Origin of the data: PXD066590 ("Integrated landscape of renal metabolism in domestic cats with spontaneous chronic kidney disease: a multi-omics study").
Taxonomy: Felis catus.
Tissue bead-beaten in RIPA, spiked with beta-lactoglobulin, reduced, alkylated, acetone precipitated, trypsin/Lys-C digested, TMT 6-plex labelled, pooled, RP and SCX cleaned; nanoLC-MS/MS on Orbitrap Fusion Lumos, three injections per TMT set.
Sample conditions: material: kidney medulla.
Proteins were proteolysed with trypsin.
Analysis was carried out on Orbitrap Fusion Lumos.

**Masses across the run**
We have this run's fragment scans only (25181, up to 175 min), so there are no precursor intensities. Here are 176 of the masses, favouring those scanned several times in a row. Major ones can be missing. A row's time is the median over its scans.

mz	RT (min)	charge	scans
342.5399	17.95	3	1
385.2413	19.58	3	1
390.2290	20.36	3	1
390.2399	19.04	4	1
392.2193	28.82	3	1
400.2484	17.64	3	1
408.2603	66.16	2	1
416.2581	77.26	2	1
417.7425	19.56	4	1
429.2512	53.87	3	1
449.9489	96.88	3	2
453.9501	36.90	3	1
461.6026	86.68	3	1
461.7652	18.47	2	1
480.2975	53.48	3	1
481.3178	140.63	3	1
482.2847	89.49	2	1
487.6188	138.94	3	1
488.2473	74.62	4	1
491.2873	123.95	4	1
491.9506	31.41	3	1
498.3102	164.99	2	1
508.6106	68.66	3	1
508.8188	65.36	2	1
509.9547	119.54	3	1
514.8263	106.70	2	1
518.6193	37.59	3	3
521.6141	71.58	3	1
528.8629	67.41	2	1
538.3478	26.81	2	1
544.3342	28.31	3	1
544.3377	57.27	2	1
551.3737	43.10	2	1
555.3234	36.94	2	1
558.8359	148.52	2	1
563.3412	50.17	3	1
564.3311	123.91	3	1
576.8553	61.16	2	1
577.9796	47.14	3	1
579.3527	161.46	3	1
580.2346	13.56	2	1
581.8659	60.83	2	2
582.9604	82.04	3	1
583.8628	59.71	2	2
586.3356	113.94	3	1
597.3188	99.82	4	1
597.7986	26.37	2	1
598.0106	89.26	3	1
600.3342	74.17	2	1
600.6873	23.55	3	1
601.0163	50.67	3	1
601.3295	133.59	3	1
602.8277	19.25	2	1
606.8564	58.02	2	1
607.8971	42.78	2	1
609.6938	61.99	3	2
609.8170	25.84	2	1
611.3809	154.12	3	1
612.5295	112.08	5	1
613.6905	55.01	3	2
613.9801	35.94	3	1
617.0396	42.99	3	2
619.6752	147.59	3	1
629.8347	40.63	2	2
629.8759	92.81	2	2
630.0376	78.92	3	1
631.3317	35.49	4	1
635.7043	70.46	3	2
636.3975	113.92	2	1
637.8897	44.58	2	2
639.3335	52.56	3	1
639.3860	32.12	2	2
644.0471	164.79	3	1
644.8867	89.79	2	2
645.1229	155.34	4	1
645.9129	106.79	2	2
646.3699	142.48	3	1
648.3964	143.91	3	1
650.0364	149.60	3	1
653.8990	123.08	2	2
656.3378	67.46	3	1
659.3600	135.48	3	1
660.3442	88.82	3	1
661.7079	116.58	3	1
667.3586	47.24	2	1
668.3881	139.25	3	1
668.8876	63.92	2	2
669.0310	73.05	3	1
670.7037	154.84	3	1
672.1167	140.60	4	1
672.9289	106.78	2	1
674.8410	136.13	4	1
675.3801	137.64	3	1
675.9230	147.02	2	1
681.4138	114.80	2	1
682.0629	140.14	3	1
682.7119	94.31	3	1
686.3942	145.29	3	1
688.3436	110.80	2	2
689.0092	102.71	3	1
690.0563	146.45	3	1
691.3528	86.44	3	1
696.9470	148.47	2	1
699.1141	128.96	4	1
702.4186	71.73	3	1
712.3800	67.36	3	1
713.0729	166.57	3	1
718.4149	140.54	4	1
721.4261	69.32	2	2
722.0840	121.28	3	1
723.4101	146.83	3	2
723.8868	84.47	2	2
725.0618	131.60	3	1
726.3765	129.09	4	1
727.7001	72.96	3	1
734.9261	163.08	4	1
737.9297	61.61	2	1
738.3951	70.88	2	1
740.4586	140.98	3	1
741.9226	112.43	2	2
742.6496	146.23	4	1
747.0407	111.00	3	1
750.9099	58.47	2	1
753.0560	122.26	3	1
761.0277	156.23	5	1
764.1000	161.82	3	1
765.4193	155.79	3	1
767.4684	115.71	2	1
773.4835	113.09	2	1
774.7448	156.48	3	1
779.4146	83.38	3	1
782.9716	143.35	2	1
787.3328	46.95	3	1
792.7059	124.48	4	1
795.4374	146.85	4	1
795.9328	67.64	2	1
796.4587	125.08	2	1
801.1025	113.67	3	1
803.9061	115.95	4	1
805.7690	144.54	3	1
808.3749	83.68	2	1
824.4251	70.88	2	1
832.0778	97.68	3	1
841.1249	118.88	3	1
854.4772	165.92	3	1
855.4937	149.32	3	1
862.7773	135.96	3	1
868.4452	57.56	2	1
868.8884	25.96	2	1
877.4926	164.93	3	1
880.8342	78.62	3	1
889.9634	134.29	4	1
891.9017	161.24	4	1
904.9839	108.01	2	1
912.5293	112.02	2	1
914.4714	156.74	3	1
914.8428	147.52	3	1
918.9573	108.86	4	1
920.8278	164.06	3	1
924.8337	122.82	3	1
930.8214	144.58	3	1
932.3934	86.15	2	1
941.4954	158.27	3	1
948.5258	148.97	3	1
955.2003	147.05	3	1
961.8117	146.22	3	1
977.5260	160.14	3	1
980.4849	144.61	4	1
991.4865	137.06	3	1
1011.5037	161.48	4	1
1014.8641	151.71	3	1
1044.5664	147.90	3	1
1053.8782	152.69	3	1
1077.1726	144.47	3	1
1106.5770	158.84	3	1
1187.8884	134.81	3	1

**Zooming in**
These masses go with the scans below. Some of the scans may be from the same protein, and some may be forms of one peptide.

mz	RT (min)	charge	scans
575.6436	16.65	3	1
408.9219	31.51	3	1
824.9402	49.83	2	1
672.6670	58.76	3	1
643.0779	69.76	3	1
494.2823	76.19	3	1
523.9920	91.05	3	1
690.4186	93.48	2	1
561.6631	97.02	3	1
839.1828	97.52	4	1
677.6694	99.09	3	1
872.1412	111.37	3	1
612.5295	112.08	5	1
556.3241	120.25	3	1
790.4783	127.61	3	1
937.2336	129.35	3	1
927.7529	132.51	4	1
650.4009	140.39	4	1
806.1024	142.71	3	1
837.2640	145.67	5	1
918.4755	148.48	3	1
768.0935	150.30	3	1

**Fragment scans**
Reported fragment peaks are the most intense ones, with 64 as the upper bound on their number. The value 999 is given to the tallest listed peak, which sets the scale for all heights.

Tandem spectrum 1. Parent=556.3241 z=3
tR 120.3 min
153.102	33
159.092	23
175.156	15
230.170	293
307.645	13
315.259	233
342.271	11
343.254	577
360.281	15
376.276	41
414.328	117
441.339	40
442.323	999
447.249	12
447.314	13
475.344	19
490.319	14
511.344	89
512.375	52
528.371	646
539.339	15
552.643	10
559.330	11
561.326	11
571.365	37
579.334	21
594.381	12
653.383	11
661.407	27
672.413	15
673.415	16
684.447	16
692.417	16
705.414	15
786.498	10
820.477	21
Labelled peaks: immonium W (159.092), whole tag (230.170), y1 (376.276), y2 (475.344), b3-H2O (561.326), b3 (579.334), y4 (661.407), b4 (692.417), b5 (820.477)
Leading candidate: (tmt)-VYSLQWGEVK(tmt) (highly likely, 90%)
From: Acrosin (CFI, A0ABI7ZBP8)

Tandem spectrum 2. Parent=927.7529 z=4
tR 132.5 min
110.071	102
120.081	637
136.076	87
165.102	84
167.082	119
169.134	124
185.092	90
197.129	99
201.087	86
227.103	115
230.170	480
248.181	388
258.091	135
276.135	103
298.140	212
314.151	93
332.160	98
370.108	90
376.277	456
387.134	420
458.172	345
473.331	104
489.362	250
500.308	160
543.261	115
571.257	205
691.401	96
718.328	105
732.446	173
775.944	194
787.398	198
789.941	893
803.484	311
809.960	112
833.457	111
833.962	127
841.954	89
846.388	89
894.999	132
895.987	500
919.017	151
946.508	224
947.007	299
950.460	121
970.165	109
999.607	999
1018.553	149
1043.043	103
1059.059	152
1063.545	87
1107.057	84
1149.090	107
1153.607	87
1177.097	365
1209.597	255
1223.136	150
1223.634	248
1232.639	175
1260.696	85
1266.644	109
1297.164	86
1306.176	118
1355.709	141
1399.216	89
Labelled peaks: immonium F (120.081), immonium Y (136.076), int VP-CO (169.134), int VP (197.129), whole tag (230.170), y1 (376.277), y2 (489.362), y7++ (500.308), y4 (732.446), b5 (787.398), b10++ (789.941), y5 (803.484), b12++ (895.987), b13++ (946.508), b13++ 13C (947.007), b6 (950.460), y7 (999.607), b15++ (1059.059), b7 (1063.545), b19-H2O++ (1223.136), b19-NH3++ (1223.634), b20-NH3++ (1297.164)
Leading candidate: (tmt)-AWEGNYLASK(tmt)PDTPQTSGTFVPVANELK(tmt) (highly likely, 90%)
From: Unconventional myosin-Id (MYO1E, A0ABI7Y7B4)

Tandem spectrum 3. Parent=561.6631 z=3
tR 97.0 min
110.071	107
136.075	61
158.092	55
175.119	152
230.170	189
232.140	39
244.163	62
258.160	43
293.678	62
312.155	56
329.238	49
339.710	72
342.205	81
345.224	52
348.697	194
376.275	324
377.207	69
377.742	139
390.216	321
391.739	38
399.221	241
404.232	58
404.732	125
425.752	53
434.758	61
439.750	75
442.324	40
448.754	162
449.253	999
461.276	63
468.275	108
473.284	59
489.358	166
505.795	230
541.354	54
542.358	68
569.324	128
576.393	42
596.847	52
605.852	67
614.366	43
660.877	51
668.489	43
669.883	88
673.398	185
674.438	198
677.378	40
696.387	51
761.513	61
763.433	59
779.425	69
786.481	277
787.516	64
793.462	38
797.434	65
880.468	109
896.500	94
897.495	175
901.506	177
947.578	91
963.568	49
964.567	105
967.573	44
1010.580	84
Labelled peaks: y1-NH3 (158.092), y1 (175.119), whole tag (230.170), y2 (232.140), b2++ (258.160), b3++ (293.678), int PVD (312.155), b4++ (342.205), y3 (345.224), b5++ (391.739), b6++ (449.253), y4 (473.284), b7++ (505.795), b3-NH3 (569.324), b9-H2O++ (596.847), b9++ (605.852), b10-H2O++ (660.877), b10++ (669.883), y6 (673.398), y7 (786.481), b6-NH3 (880.468), b6 (897.495), y8 (901.506), b7 (1010.580)
Leading candidate: (tmt)-REAPVDLLSQIGR (almost certain, 99%)
From: Transmembrane protein 109 (TMEM109, A0ABI8ANI3)

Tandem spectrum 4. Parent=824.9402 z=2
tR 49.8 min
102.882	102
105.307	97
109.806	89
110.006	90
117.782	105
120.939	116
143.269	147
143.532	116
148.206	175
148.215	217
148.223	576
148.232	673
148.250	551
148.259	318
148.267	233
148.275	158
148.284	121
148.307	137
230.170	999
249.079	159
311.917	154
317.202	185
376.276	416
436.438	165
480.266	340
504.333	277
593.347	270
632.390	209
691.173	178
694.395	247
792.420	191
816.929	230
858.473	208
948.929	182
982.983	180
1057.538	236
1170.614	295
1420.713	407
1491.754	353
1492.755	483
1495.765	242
Labelled peaks: whole tag (230.170), b1 (317.202), y1 (376.276), b2 (480.266), y2 (504.333), b3 (593.347), y3 (632.390), b4 (694.395), y4 (792.420)
Leading candidate: (tmt)-SYLTYC(cam)QQK(tmt) (almost certain, 99%)
From: Acrosin (CFI, A0ABI7ZBP8)

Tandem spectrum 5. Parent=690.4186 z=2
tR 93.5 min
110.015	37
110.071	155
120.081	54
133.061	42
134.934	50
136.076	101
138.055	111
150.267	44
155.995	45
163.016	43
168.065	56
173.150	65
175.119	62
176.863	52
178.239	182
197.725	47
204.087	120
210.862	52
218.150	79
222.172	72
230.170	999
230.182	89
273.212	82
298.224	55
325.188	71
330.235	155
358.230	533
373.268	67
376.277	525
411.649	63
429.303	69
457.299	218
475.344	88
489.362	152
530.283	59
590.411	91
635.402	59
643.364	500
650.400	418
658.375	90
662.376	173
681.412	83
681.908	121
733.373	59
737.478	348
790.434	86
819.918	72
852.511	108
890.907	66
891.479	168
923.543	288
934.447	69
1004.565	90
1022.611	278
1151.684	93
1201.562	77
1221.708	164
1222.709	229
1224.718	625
Labelled peaks: immonium F (120.081), whole tag (230.170), a1 (330.235), b1 (358.230), y1 (376.277), a2 (429.303), b2 (457.299), y2 (489.362), y3 (590.411), b4 (643.364), precursor-H2O++ (681.412), precursor-NH3++ (681.908), y4 (737.478), b5 (790.434), y5 (852.511), b6 (891.479), y6 (923.543), b7 (1004.565), y7 (1022.611)
Leading candidate: (tmt)-QVADFTLK(tmt) (almost certain, 99%)
From: Nicotinate-nucleotide pyrophosphorylase [carboxylating] (QPRT, A0ABI8AAB2)

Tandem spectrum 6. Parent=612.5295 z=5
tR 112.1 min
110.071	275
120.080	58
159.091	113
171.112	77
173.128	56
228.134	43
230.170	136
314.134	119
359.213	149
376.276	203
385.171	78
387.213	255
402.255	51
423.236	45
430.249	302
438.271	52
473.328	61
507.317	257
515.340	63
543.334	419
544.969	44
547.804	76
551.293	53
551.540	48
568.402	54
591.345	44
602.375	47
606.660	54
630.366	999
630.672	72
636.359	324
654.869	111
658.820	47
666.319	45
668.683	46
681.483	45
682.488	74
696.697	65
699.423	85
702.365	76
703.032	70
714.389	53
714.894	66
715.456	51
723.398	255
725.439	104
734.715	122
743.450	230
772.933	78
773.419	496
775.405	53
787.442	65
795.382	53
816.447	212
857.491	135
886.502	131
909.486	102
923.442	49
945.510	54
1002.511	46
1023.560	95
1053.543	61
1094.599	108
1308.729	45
Labelled peaks: immonium H (110.071), immonium W (159.091), int IN (228.134), whole tag (230.170), int PTD (314.134), b1 (359.213), y1 (376.276), int PTDA (385.171), y4++ (387.213), a2 (402.255), int HTIA (423.236), b2 (430.249), y2 (507.317), a3 (515.340), b3 (543.334), y7++ (547.804), a4 (602.375), y13+++ (606.660), b4 (630.366), y3 (636.359), y9++ (654.869), y15+++ (668.683), y16+++ (702.365), y10-H2O++ (714.389), y10-H2O++ 13C (714.894), a5 (715.456), y10++ (723.398), b5-H2O (725.439), y17+++ (734.715), b5 (743.450), y11++ (772.933), y4 (773.419), y12++ (816.447), b6 (857.491), y5 (886.502), y13++ (909.486), y15++ (1002.511), y6 (1023.560), y7 (1094.599), y9 (1308.729)
Leading candidate: (tmt)-EALSINPTDAWSVHTIAHIHEMK(tmt) (almost certain, 99%)
From: Tetratricopeptide repeat protein 38 (TTC38, A0ABI8A2Z4)

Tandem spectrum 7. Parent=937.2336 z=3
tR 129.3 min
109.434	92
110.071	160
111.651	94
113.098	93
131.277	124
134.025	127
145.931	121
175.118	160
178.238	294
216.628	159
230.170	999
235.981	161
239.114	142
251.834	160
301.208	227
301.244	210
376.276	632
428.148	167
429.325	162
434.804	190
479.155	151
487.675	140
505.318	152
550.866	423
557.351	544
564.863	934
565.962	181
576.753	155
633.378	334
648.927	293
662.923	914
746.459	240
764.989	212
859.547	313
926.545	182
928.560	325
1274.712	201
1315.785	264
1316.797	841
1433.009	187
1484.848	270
Labelled peaks: whole tag (230.170), b1 (301.208), y1 (376.276), b4++ (434.804), y2 (505.318), b6++ (564.863), y3 (633.378), b8++ (662.923), y4 (746.459), y5 (859.547), y9 (1274.712), y11 (1484.848)
Leading candidate: (tmt)-APLK(tmt)PYPVPLSDNVLIQEK(tmt) at M+1 (almost certain, 99%)
From: isoleucine--tRNA ligase (IARS1, A0ABI7X2A0)

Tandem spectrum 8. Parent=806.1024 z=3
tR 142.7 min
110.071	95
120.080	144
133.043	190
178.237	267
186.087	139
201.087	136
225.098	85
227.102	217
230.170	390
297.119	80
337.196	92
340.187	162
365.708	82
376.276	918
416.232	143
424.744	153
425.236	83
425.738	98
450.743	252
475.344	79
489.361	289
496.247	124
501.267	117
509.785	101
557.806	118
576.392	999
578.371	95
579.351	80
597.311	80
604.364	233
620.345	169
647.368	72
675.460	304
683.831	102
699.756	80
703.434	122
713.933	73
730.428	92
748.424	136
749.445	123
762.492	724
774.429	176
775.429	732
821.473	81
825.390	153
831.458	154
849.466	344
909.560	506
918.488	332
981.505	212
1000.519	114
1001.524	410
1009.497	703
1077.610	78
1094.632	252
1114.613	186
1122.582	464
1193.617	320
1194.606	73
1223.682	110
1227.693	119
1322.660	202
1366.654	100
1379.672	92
Labelled peaks: immonium F (120.080), immonium C(cam) (133.043), int GQ (186.087), int AE (201.087), whole tag (230.170), y1 (376.276), y2 (489.361), y3 (576.392), b3 (604.364), y4 (675.460), b5 (748.424), y5 (762.492), a6 (821.473), b6-H2O (831.458), b6 (849.466), y6 (909.560), a7 (981.505), b7 (1009.497), y8-NH3 (1077.610), y8 (1094.632), b8 (1122.582), b9 (1193.617), y9 (1223.682), b10 (1322.660), b11 (1379.672)
Leading candidate: (tmt)-FLNSGTC(cam)IAEGQFSVSLK(tmt) (almost certain, 99%)
From: Acrosin (CFI, A0ABI7ZBP8)

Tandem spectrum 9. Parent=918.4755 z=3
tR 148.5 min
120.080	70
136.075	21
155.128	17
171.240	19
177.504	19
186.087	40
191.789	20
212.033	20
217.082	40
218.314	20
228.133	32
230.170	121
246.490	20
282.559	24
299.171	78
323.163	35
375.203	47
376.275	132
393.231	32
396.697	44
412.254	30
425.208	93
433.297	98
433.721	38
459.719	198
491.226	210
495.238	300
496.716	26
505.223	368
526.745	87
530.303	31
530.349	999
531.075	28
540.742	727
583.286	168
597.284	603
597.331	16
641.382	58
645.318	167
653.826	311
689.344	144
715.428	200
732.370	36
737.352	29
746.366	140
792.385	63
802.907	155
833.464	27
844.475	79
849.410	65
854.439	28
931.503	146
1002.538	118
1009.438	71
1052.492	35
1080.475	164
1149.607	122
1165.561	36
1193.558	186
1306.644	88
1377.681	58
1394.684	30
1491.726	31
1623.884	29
Labelled peaks: immonium F (120.080), immonium Y (136.075), int AN (186.087), int SE (217.082), int NL (228.133), whole tag (230.170), int LAN (299.171), b3++ (323.163), int NLF (375.203), y1 (376.275), b1 (393.231), b4++ (396.697), int LLAN (412.254), b5++ (425.208), y2 (433.297), b6++ (505.223), y3 (530.349), b7++ (540.742), b8++ (597.284), y4-NH3 (641.382), b3 (645.318), b9++ (653.826), b10++ (689.344), y5 (715.428), b11++ (746.366), b4 (792.385), b12++ (802.907), y6 (844.475), b5 (849.410), y7 (931.503), y8 (1002.538), b6 (1009.438), b7 (1080.475), y9 (1149.607), a8 (1165.561), b8 (1193.558), b9 (1306.644), b10 (1377.681), b11 (1491.726)
Leading candidate: (tmt)-YHDFGC(cam)ALLANLFASEGQPGK(tmt) (almost certain, 99%)
From: Chromosome 11 open reading frame 54 (CD1H11orf54, A0ABI7XIT2)

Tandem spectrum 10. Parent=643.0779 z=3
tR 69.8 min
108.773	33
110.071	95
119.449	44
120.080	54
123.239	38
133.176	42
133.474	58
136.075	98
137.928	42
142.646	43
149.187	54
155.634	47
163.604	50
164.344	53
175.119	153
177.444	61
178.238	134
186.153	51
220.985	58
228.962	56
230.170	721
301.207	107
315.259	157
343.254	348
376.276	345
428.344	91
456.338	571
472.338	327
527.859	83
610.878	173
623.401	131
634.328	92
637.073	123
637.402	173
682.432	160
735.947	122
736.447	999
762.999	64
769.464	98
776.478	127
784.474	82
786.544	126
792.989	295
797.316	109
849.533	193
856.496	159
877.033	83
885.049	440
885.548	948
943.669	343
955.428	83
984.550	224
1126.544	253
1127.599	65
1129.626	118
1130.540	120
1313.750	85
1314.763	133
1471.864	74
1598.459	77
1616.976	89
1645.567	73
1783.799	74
Labelled peaks: whole tag (230.170), a1 (315.259), b1 (343.254), y1 (376.276), a2 (428.344), b2 (456.338), y4++ (472.338), y5-NH3++ (527.859), y7++ (623.401), precursor-H2O+++ (637.073), precursor-NH3+++ (637.402), b4 (682.432), y9++ (736.447), b5 (769.464), b10++ (776.478), y10-NH3++ (784.474), y10++ (792.989), b6 (856.496), y4 (943.669), b7 (984.550)
Leading candidate: (tmt)-LLPESSQPLK(tmt)K(tmt) (almost certain, 99%)
From: Thioredoxin domain-containing protein (TMX1, A0ABI7WIG3)

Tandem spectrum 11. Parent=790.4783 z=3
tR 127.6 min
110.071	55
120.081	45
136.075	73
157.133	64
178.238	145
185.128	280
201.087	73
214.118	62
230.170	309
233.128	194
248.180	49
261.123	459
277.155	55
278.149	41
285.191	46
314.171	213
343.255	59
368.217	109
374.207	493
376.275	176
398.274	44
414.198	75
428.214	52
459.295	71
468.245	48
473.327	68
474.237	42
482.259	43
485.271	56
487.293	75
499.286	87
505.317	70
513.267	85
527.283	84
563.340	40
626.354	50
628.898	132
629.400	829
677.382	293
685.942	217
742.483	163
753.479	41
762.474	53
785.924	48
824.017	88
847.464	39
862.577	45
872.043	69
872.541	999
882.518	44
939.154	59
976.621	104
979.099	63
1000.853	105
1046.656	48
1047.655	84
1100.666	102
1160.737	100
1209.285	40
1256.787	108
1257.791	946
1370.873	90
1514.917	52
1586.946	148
Labelled peaks: immonium Y (136.075), a2 (157.133), b2 (185.128), int AE (201.087), int VGG (214.118), whole tag (230.170), int PY-CO (233.128), int PY (261.123), int YL (277.155), b3 (314.171), int PYL (374.207), y1 (376.275), int PYLL (487.293), a6 (499.286), y2 (505.317), b6 (527.283), b7 (626.354), y7++ (629.400), y8++ (685.942), y9++ (742.483), int PLANK(tmt) (753.479), y10++ (824.017), y3 (862.577), y11++ (872.541), int PLANK(tmt)E (882.518), y4 (976.621), y14++ (979.099), y5 (1047.655), y6 (1160.737), y7 (1257.791), y8 (1370.873)
Leading candidate: IAEVGGVPYLLPLANK(tmt)EK(tmt) (almost certain, 99%)
From: Chromosome 11 open reading frame 54 (CD1H11orf54, A0ABI7XIT2)

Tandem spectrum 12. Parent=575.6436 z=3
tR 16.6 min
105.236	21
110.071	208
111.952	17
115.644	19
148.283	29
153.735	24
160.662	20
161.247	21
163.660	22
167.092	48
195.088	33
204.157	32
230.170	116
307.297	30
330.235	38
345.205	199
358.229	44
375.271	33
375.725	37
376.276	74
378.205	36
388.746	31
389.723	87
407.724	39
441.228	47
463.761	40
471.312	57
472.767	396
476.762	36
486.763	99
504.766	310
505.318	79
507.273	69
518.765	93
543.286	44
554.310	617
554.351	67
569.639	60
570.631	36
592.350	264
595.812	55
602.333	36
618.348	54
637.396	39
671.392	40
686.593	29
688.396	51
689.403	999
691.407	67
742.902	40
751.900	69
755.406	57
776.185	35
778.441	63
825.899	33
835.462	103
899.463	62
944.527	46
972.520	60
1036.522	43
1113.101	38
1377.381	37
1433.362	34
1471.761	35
Labelled peaks: immonium H (110.071), int GH-CO (167.092), int GH (195.088), whole tag (230.170), a1 (330.235), y4++ (345.205), b1 (358.229), y1 (376.276), b4++ (378.205), b6-H2O++ (441.228), b2 (471.312), y2 (505.318), b7++ (518.765), precursor-CH4SO+++ (554.310), b3-CH4SO (554.351), precursor-H2O+++ (569.639), y3 (592.350), b3 (618.348), y4-H2O (671.392), y4 (689.403), b4-CH4SO (691.407), b4 (755.406), b5-CH4SO (778.441), b6-CH4SO (835.462), b6 (899.463), b7-CH4SO (972.520), b7 (1036.522)
Leading candidate: (tmt)-QLM(ox)HSGHPSEK(tmt) (almost certain, 99%)
From: Spectrin beta chain (SPTBN1, A0ABI7VRP5)

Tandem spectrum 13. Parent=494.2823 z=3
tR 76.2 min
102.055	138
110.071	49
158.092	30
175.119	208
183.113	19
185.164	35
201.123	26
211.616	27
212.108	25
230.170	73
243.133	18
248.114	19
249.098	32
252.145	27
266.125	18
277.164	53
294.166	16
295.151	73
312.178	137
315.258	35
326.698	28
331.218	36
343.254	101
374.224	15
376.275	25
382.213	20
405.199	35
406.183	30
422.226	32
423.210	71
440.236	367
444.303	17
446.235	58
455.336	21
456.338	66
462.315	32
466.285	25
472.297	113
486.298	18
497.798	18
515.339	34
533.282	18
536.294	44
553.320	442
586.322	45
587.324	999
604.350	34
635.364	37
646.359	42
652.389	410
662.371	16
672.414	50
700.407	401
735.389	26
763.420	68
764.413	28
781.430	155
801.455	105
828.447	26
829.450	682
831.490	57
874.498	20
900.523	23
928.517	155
Labelled peaks: immonium E (102.055), immonium H (110.071), y1-NH3 (158.092), y1 (175.119), y3-NH3++ (212.108), whole tag (230.170), int LE (243.133), int QH (266.125), y4++ (277.164), y2-H2O (294.166), y2-NH3 (295.151), y2 (312.178), a1 (315.258), y5++ (326.698), b1 (343.254), y6-H2O++ (382.213), y3-H2O (422.226), y3-NH3 (423.210), y3 (440.236), a2 (444.303), b2 (472.297), y4-NH3 (536.294), y4 (553.320), b3 (587.324), y5-NH3 (635.364), y5 (652.389), a4 (672.414), b4 (700.407), y6-H2O (763.420), y6 (781.430), a5 (801.455), b5 (829.450), a6 (900.523), b6 (928.517)
Leading candidate: (tmt)-LEDLEVIQHR (almost certain, 99%)
From: Spectrin beta chain (SPTBN1, A0ABI7VRP5)

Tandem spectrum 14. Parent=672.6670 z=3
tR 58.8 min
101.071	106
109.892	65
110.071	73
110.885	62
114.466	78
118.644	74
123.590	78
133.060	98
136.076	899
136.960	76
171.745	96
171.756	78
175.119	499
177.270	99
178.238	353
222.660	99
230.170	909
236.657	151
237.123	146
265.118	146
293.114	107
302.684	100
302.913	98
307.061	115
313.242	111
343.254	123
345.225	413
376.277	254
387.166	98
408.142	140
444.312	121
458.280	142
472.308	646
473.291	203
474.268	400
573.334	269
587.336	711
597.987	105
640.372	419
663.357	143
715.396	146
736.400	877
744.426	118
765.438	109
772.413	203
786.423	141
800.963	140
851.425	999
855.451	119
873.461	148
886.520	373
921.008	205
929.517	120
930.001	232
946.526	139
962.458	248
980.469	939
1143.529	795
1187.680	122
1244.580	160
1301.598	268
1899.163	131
Labelled peaks: immonium Q (101.071), immonium Y (136.076), y1 (175.119), whole tag (230.170), b2++ (236.657), int TY-CO (237.123), int TY (265.118), int YE (293.114), y3 (345.225), int YED (408.142), a2 (444.312), b2 (472.308), int K(tmt)D (473.291), y4 (474.268), y5 (573.334), b3 (587.336), b4 (715.396), y6 (736.400), b5 (772.413), y7 (851.425), b6-H2O (855.451), b6 (873.461), y8-H2O (962.458), y8 (980.469), y9 (1143.529), y10 (1244.580), y11 (1301.598)
Leading candidate: NK(tmt)DQGTYEDYVEGLR (almost certain, 99%)
From: EF-hand domain-containing protein (MYL6B, A0ABI7ZUK0)

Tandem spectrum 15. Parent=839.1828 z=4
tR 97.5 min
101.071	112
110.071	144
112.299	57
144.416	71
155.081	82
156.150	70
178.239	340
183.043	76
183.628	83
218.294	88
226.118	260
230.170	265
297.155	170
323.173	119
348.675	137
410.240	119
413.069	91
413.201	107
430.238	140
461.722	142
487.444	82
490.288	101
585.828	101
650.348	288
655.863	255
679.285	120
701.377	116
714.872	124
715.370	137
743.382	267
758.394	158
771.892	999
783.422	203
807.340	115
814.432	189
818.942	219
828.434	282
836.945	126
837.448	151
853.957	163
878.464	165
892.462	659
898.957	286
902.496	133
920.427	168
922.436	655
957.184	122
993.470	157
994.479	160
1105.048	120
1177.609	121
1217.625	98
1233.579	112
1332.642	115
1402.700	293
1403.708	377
Labelled peaks: immonium Q (101.071), immonium H (110.071), int PG (155.081), int QP (226.118), whole tag (230.170), int QPA (297.155), int PAPG (323.173), y6++ (348.675), int LQPA (410.240), y7++ (413.201), y4 (430.238), y8++ (461.722), b7++ (585.828), b8++ (650.348), b9++ (714.872), b9++ 13C (715.370), b10++ (743.382), b11++ (771.892), b12++ (828.434), b13++ (892.462), y8 (922.436), y9 (993.470), y9 13C (994.479), y11 (1177.609), y14 (1402.700), y14 13C (1403.708)
Leading candidate: (tmt)-RLQWEEVEEGGLQPAPGAALAPEHESPAR (almost certain, 99%)
From: EF-hand domain family member D1 (A0ABI7YDQ4)

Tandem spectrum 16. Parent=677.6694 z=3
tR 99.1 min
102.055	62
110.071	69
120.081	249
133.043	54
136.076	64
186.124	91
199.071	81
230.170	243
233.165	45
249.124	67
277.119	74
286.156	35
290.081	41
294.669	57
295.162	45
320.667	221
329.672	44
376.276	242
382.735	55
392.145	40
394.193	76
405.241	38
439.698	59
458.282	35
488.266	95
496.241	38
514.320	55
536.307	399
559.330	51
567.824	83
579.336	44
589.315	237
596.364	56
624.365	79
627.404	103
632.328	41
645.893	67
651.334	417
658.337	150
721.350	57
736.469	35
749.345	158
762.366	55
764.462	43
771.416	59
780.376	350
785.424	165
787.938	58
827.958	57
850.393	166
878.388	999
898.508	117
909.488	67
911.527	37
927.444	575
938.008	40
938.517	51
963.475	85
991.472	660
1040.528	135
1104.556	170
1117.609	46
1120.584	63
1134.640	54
Labelled peaks: immonium E (102.055), immonium F (120.081), immonium C(cam) (133.043), whole tag (230.170), int FE-CO (249.124), int FE (277.119), int C(cam)E (290.081), y1 (376.276), int FED (392.145), b3 (488.266), y2 (536.307), b4 (589.315), y3 (651.334), a5 (721.350), b5 (749.345), y4-H2O (762.366), y4 (780.376), a6 (850.393), b6 (878.388), y5 (927.444), a7 (963.475), b7 (991.472), y6 (1040.528), b8 (1104.556)
Leading candidate: (tmt)-GSNTC(cam)ELIFEDC(cam)K(tmt) (almost certain, 99%)
From: Isovaleryl-CoA dehydrogenase, mitochondrial (IVD, A0ABI7Y7Z3)
Probable second peptide in the scan: (tmt)-LDTPELPVEVNPARPR (3+, m/z 678.05): b2 (458.282), b3 (559.330), y5 (596.364), b5 (785.424), b6 (898.508), y8 (938.517), y10 (1134.640)

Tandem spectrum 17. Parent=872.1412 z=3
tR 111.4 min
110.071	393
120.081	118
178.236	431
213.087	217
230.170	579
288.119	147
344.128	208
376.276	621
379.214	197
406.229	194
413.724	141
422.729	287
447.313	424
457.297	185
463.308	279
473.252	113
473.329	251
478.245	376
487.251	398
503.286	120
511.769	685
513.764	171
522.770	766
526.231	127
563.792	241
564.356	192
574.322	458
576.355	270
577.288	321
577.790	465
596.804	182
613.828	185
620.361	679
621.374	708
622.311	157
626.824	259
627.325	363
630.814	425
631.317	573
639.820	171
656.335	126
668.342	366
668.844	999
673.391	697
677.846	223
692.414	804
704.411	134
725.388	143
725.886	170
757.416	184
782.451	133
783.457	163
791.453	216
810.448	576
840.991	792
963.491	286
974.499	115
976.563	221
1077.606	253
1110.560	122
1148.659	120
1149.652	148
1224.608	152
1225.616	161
Labelled peaks: immonium H (110.071), whole tag (230.170), int PDM (344.128), y1 (376.276), y2 (463.308), b2 (503.286), b7++ (511.769), y3 (564.356), b3 (574.322), b8++ (577.288), y4 (621.374), b9++ (626.824), b9++ 13C (627.325), b10-H2O++ (668.342), b4 (673.391), y5 (692.414), a5 (782.451), b5 (810.448), y8 (976.563), y9 (1077.606)
Leading candidate: (tmt)-C(cam)LAVHPDMVTIATGQVAGTSK(tmt) (almost certain, 99%)
From: EMAP like 2 (EML2, A0ABI8AKQ9)

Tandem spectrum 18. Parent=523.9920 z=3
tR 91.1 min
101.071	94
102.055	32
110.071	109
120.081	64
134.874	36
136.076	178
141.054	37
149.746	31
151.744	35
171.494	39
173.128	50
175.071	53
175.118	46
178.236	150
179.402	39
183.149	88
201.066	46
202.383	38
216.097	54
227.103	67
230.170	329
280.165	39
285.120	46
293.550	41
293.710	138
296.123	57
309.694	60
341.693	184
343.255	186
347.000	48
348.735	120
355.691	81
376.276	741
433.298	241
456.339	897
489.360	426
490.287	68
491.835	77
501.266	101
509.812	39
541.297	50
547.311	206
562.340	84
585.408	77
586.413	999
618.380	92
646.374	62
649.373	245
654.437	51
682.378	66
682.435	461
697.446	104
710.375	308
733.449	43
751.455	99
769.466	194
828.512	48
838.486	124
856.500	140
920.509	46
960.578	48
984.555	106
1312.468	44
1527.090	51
Against scan 10, the neutral mass is about 357.26 Da lighter. The peaks in common include that scan's b1, b2, b4, b5, b6, b7 and y1. Moved by the same mass, divided by the ion's charge: scan 10's y4 to 586.413 (y3 here), y4++ to 293.710 (y3++ here).
Labelled peaks: immonium Q (101.071), immonium E (102.055), int SS (175.071), int SQ (216.097), int PE (227.103), whole tag (230.170), y3++ (293.710), b1 (343.255), y1 (376.276), b2 (456.339), y2 (489.360), y3 (586.413), a4 (654.437), b4 (682.435), y4-NH3 (697.446), b5-H2O (751.455), b5 (769.466), b6-H2O (838.486), b6 (856.500), b7 (984.555)
Leading candidate: (tmt)-LLPESSQPLK(tmt) (almost certain, 99%)
From: Thioredoxin domain-containing protein (TMX1, A0ABI7WIG3)

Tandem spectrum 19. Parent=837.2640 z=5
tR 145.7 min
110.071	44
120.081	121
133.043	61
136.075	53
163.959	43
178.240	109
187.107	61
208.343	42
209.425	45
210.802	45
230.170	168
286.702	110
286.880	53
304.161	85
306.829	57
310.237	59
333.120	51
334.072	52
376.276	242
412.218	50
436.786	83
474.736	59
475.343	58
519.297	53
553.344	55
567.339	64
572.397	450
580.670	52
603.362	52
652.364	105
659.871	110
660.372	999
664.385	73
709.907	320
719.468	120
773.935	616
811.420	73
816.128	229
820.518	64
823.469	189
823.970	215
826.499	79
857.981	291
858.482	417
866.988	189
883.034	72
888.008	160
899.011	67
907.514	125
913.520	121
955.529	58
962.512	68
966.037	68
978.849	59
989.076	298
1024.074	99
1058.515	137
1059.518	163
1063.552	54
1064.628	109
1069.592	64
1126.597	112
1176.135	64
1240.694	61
Labelled peaks: immonium F (120.081), immonium C(cam) (133.043), int VS (187.107), whole tag (230.170), y3++ (286.702), y1 (376.276), b4++ (436.786), y2 (475.343), b6++ (567.339), y3 (572.397), b8++ (660.372), b9++ (709.907), y4 (719.468), b10++ (773.935), y5 (820.518), b11++ (823.469), b11++ 13C (823.970), y10++ (826.499), b12-H2O++ (857.981), b12-NH3++ (858.482), b12++ (866.988), y11++ (883.034), b13-H2O++ (907.514), int PDLTK(tmt)E (913.520), y13++ (989.076), y7 (1064.628), y15++ (1126.597), y16++ (1176.135)
Leading candidate: (tmt)-GLK(tmt)DNFADVQVSVVDC(cam)PDLTK(tmt)EPFTFPVK(tmt) (almost certain, 99%)
From: Chromosome 11 open reading frame 54 (CD1H11orf54, A0ABI7XIT2)

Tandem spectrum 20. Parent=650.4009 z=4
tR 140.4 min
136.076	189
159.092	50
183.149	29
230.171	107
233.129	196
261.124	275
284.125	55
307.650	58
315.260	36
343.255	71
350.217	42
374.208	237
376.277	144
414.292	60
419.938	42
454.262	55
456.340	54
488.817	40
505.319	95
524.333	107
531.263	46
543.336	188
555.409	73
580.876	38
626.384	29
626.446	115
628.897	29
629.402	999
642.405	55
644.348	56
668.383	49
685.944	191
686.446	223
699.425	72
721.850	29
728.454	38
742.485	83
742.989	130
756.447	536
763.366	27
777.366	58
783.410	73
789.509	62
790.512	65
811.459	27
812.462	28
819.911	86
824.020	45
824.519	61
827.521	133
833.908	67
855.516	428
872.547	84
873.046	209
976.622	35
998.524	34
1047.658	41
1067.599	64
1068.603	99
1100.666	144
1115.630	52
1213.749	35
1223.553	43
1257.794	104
Compared with scan 11, this peptide measures about 229.16 Da heavier. Shared peaks include scan 11's y4, y5, y7, y7++, y8++, y9++, y10++ and y11++. Shifted by that mass: that scan's b2 to 414.292, b3 to 543.336, b6 to 756.447, b7 to 855.516.
Labelled peaks: immonium Y (136.076), whole tag (230.171), int PY-CO (233.129), int PY (261.124), a1 (315.260), b1 (343.255), int PYL (374.208), y1 (376.277), b2 (414.292), y7+++ (419.938), y4++ (488.817), y2 (505.319), y5++ (524.333), b3 (543.336), y6++ (580.876), y7++ (629.402), b4 (642.405), y8++ (685.944), y8++ 13C (686.446), b5 (699.425), a6 (728.454), y9++ (742.485), y9++ 13C (742.989), b6 (756.447), y10++ (824.020), y10++ 13C (824.519), a7 (827.521), b7 (855.516), y11++ (872.547), y4 (976.622), y5 (1047.658), b9 (1115.630), y7 (1257.794)
Leading candidate: (tmt)-IAEVGGVPYLLPLANK(tmt)EK(tmt) (almost certain, 99%)
From: Chromosome 11 open reading frame 54 (CD1H11orf54, A0ABI7XIT2)

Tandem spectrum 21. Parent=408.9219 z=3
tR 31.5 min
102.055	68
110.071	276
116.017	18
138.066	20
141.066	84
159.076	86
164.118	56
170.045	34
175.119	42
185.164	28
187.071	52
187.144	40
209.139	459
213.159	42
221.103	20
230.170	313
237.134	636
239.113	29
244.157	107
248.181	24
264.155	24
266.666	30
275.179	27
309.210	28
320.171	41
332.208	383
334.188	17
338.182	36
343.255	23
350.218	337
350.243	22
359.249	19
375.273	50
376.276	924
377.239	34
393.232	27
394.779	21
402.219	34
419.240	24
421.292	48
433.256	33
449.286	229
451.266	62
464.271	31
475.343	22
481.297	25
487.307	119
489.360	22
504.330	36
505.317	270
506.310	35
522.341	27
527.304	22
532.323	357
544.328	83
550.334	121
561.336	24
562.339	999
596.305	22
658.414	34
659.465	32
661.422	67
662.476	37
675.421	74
Labelled peaks: immonium E (102.055), immonium H (110.071), int GE-CO (159.076), int VL-CO (185.164), int GE (187.071), a2 (209.139), int VL (213.159), whole tag (230.170), b2 (237.134), y2-H2O++ (244.157), b5-H2O++ (266.666), b3 (350.218), y1-NH3 (359.249), y1 (376.276), a4 (421.292), b4 (449.286), y2-H2O (487.307), y2 (505.317), a5 (522.341), b5-H2O (532.323), y3-H2O (544.328), b5 (550.334), y3 (562.339), y4 (675.421)
Leading candidate: HVLVTLGEK(tmt) (almost certain, 99%)
From: EF-hand domain-containing protein (MYL6B, A0ABI7ZUK0)

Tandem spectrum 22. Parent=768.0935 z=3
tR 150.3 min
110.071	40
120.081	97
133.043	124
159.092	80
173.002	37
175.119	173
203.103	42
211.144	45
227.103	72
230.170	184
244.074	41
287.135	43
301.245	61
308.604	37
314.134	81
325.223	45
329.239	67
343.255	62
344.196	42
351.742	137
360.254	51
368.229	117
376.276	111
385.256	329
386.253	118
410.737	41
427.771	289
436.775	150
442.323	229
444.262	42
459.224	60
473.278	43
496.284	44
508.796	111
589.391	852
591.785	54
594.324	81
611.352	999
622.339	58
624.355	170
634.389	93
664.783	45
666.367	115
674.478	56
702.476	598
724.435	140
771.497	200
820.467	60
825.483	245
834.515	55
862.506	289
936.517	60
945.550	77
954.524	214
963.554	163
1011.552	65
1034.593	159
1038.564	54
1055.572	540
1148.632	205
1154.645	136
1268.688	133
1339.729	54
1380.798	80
Labelled peaks: immonium F (120.081), immonium C(cam) (133.043), y1 (175.119), int IP (211.144), int PE (227.103), whole tag (230.170), int TAN (287.135), a1 (301.245), b1 (329.239), y3-NH3 (368.229), y3 (385.256), b2 (442.323), y4-H2O (496.284), b3 (589.391), y5-NH3 (594.324), y5 (611.352), a4 (674.478), b4 (702.476), y6 (724.435), y7 (825.483), a5 (834.515), b5 (862.506), y8-H2O (936.517), b6-H2O (945.550), y8 (954.524), b6 (963.554), b7 (1034.593), y9 (1055.572), b8 (1148.632), y10 (1154.645), y11 (1268.688), y12 (1339.729)
Leading candidate: (tmt)-VLFIC(cam)TANVTETIPEPLR (almost certain, 99%)
From: Lon protease homolog, mitochondrial (LONP1, A0ABI7ZML1)

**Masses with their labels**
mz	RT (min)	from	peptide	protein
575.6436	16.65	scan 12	(tmt)-QLM(ox)HSGHPSEK(tmt)	SPTBN1
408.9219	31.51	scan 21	HVLVTLGEK(tmt)	MYL6B
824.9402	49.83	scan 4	(tmt)-SYLTYC(cam)QQK(tmt)	CFI
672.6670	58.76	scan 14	NK(tmt)DQGTYEDYVEGLR	MYL6B
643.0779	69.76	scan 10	(tmt)-LLPESSQPLK(tmt)K(tmt)	TMX1
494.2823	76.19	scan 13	(tmt)-LEDLEVIQHR	SPTBN1
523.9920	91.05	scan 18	(tmt)-LLPESSQPLK(tmt)	TMX1
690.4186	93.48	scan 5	(tmt)-QVADFTLK(tmt)	QPRT
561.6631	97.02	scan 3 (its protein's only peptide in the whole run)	(tmt)-REAPVDLLSQIGR	TMEM109 (rests on one peptide)
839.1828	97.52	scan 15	(tmt)-RLQWEEVEEGGLQPAPGAALAPEHESPAR	EF-hand domain family member D1 (A0ABI7YDQ4)
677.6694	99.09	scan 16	(tmt)-GSNTC(cam)ELIFEDC(cam)K(tmt)	IVD
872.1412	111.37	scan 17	(tmt)-C(cam)LAVHPDMVTIATGQVAGTSK(tmt)	EML2
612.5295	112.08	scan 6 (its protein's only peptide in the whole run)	(tmt)-EALSINPTDAWSVHTIAHIHEMK(tmt)	TTC38 (rests on one peptide)
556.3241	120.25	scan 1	(tmt)-VYSLQWGEVK(tmt)	CFI
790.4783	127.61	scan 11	IAEVGGVPYLLPLANK(tmt)EK(tmt)	CD1H11orf54
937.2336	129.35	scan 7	(tmt)-APLK(tmt)PYPVPLSDNVLIQEK(tmt) at M+1	IARS1
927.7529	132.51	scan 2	(tmt)-AWEGNYLASK(tmt)PDTPQTSGTFVPVANELK(tmt)	MYO1E
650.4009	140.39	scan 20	(tmt)-IAEVGGVPYLLPLANK(tmt)EK(tmt)	CD1H11orf54
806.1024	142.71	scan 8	(tmt)-FLNSGTC(cam)IAEGQFSVSLK(tmt)	CFI
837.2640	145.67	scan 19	(tmt)-GLK(tmt)DNFADVQVSVVDC(cam)PDLTK(tmt)EPFTFPVK(tmt)	CD1H11orf54
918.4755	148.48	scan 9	(tmt)-YHDFGC(cam)ALLANLFASEGQPGK(tmt)	CD1H11orf54
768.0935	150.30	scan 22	(tmt)-VLFIC(cam)TANVTETIPEPLR	LONP1

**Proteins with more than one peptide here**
- Scans 1, 4 and 8: 3 peptides of Acrosin (CFI, A0ABI7ZBP8). These scans cover residues 98-106, 117-134 and 561-570 of its 663 residues.
- Scans 9, 11, 19 and 20: 3 peptides of Chromosome 11 open reading frame 54 (CD1H11orf54, A0ABI7XIT2). These scans cover residues 6-34, 42-59 and 132-152 of its 298 residues.
- Scans 10 and 18: 2 peptides of Thioredoxin domain-containing protein (TMX1, A0ABI7WIG3). These scans cover residues 222-232 of its 278 residues.
- Scans 12 and 13: 2 peptides of Spectrin beta chain (SPTBN1, A0ABI7VRP5). These scans cover residues 868-877 and 901-911 of its 2351 residues.
- Scans 14 and 21: 2 peptides of EF-hand domain-containing protein (MYL6B, A0ABI7ZUK0). These scans cover residues 80-94 and 111-119 of its 161 residues.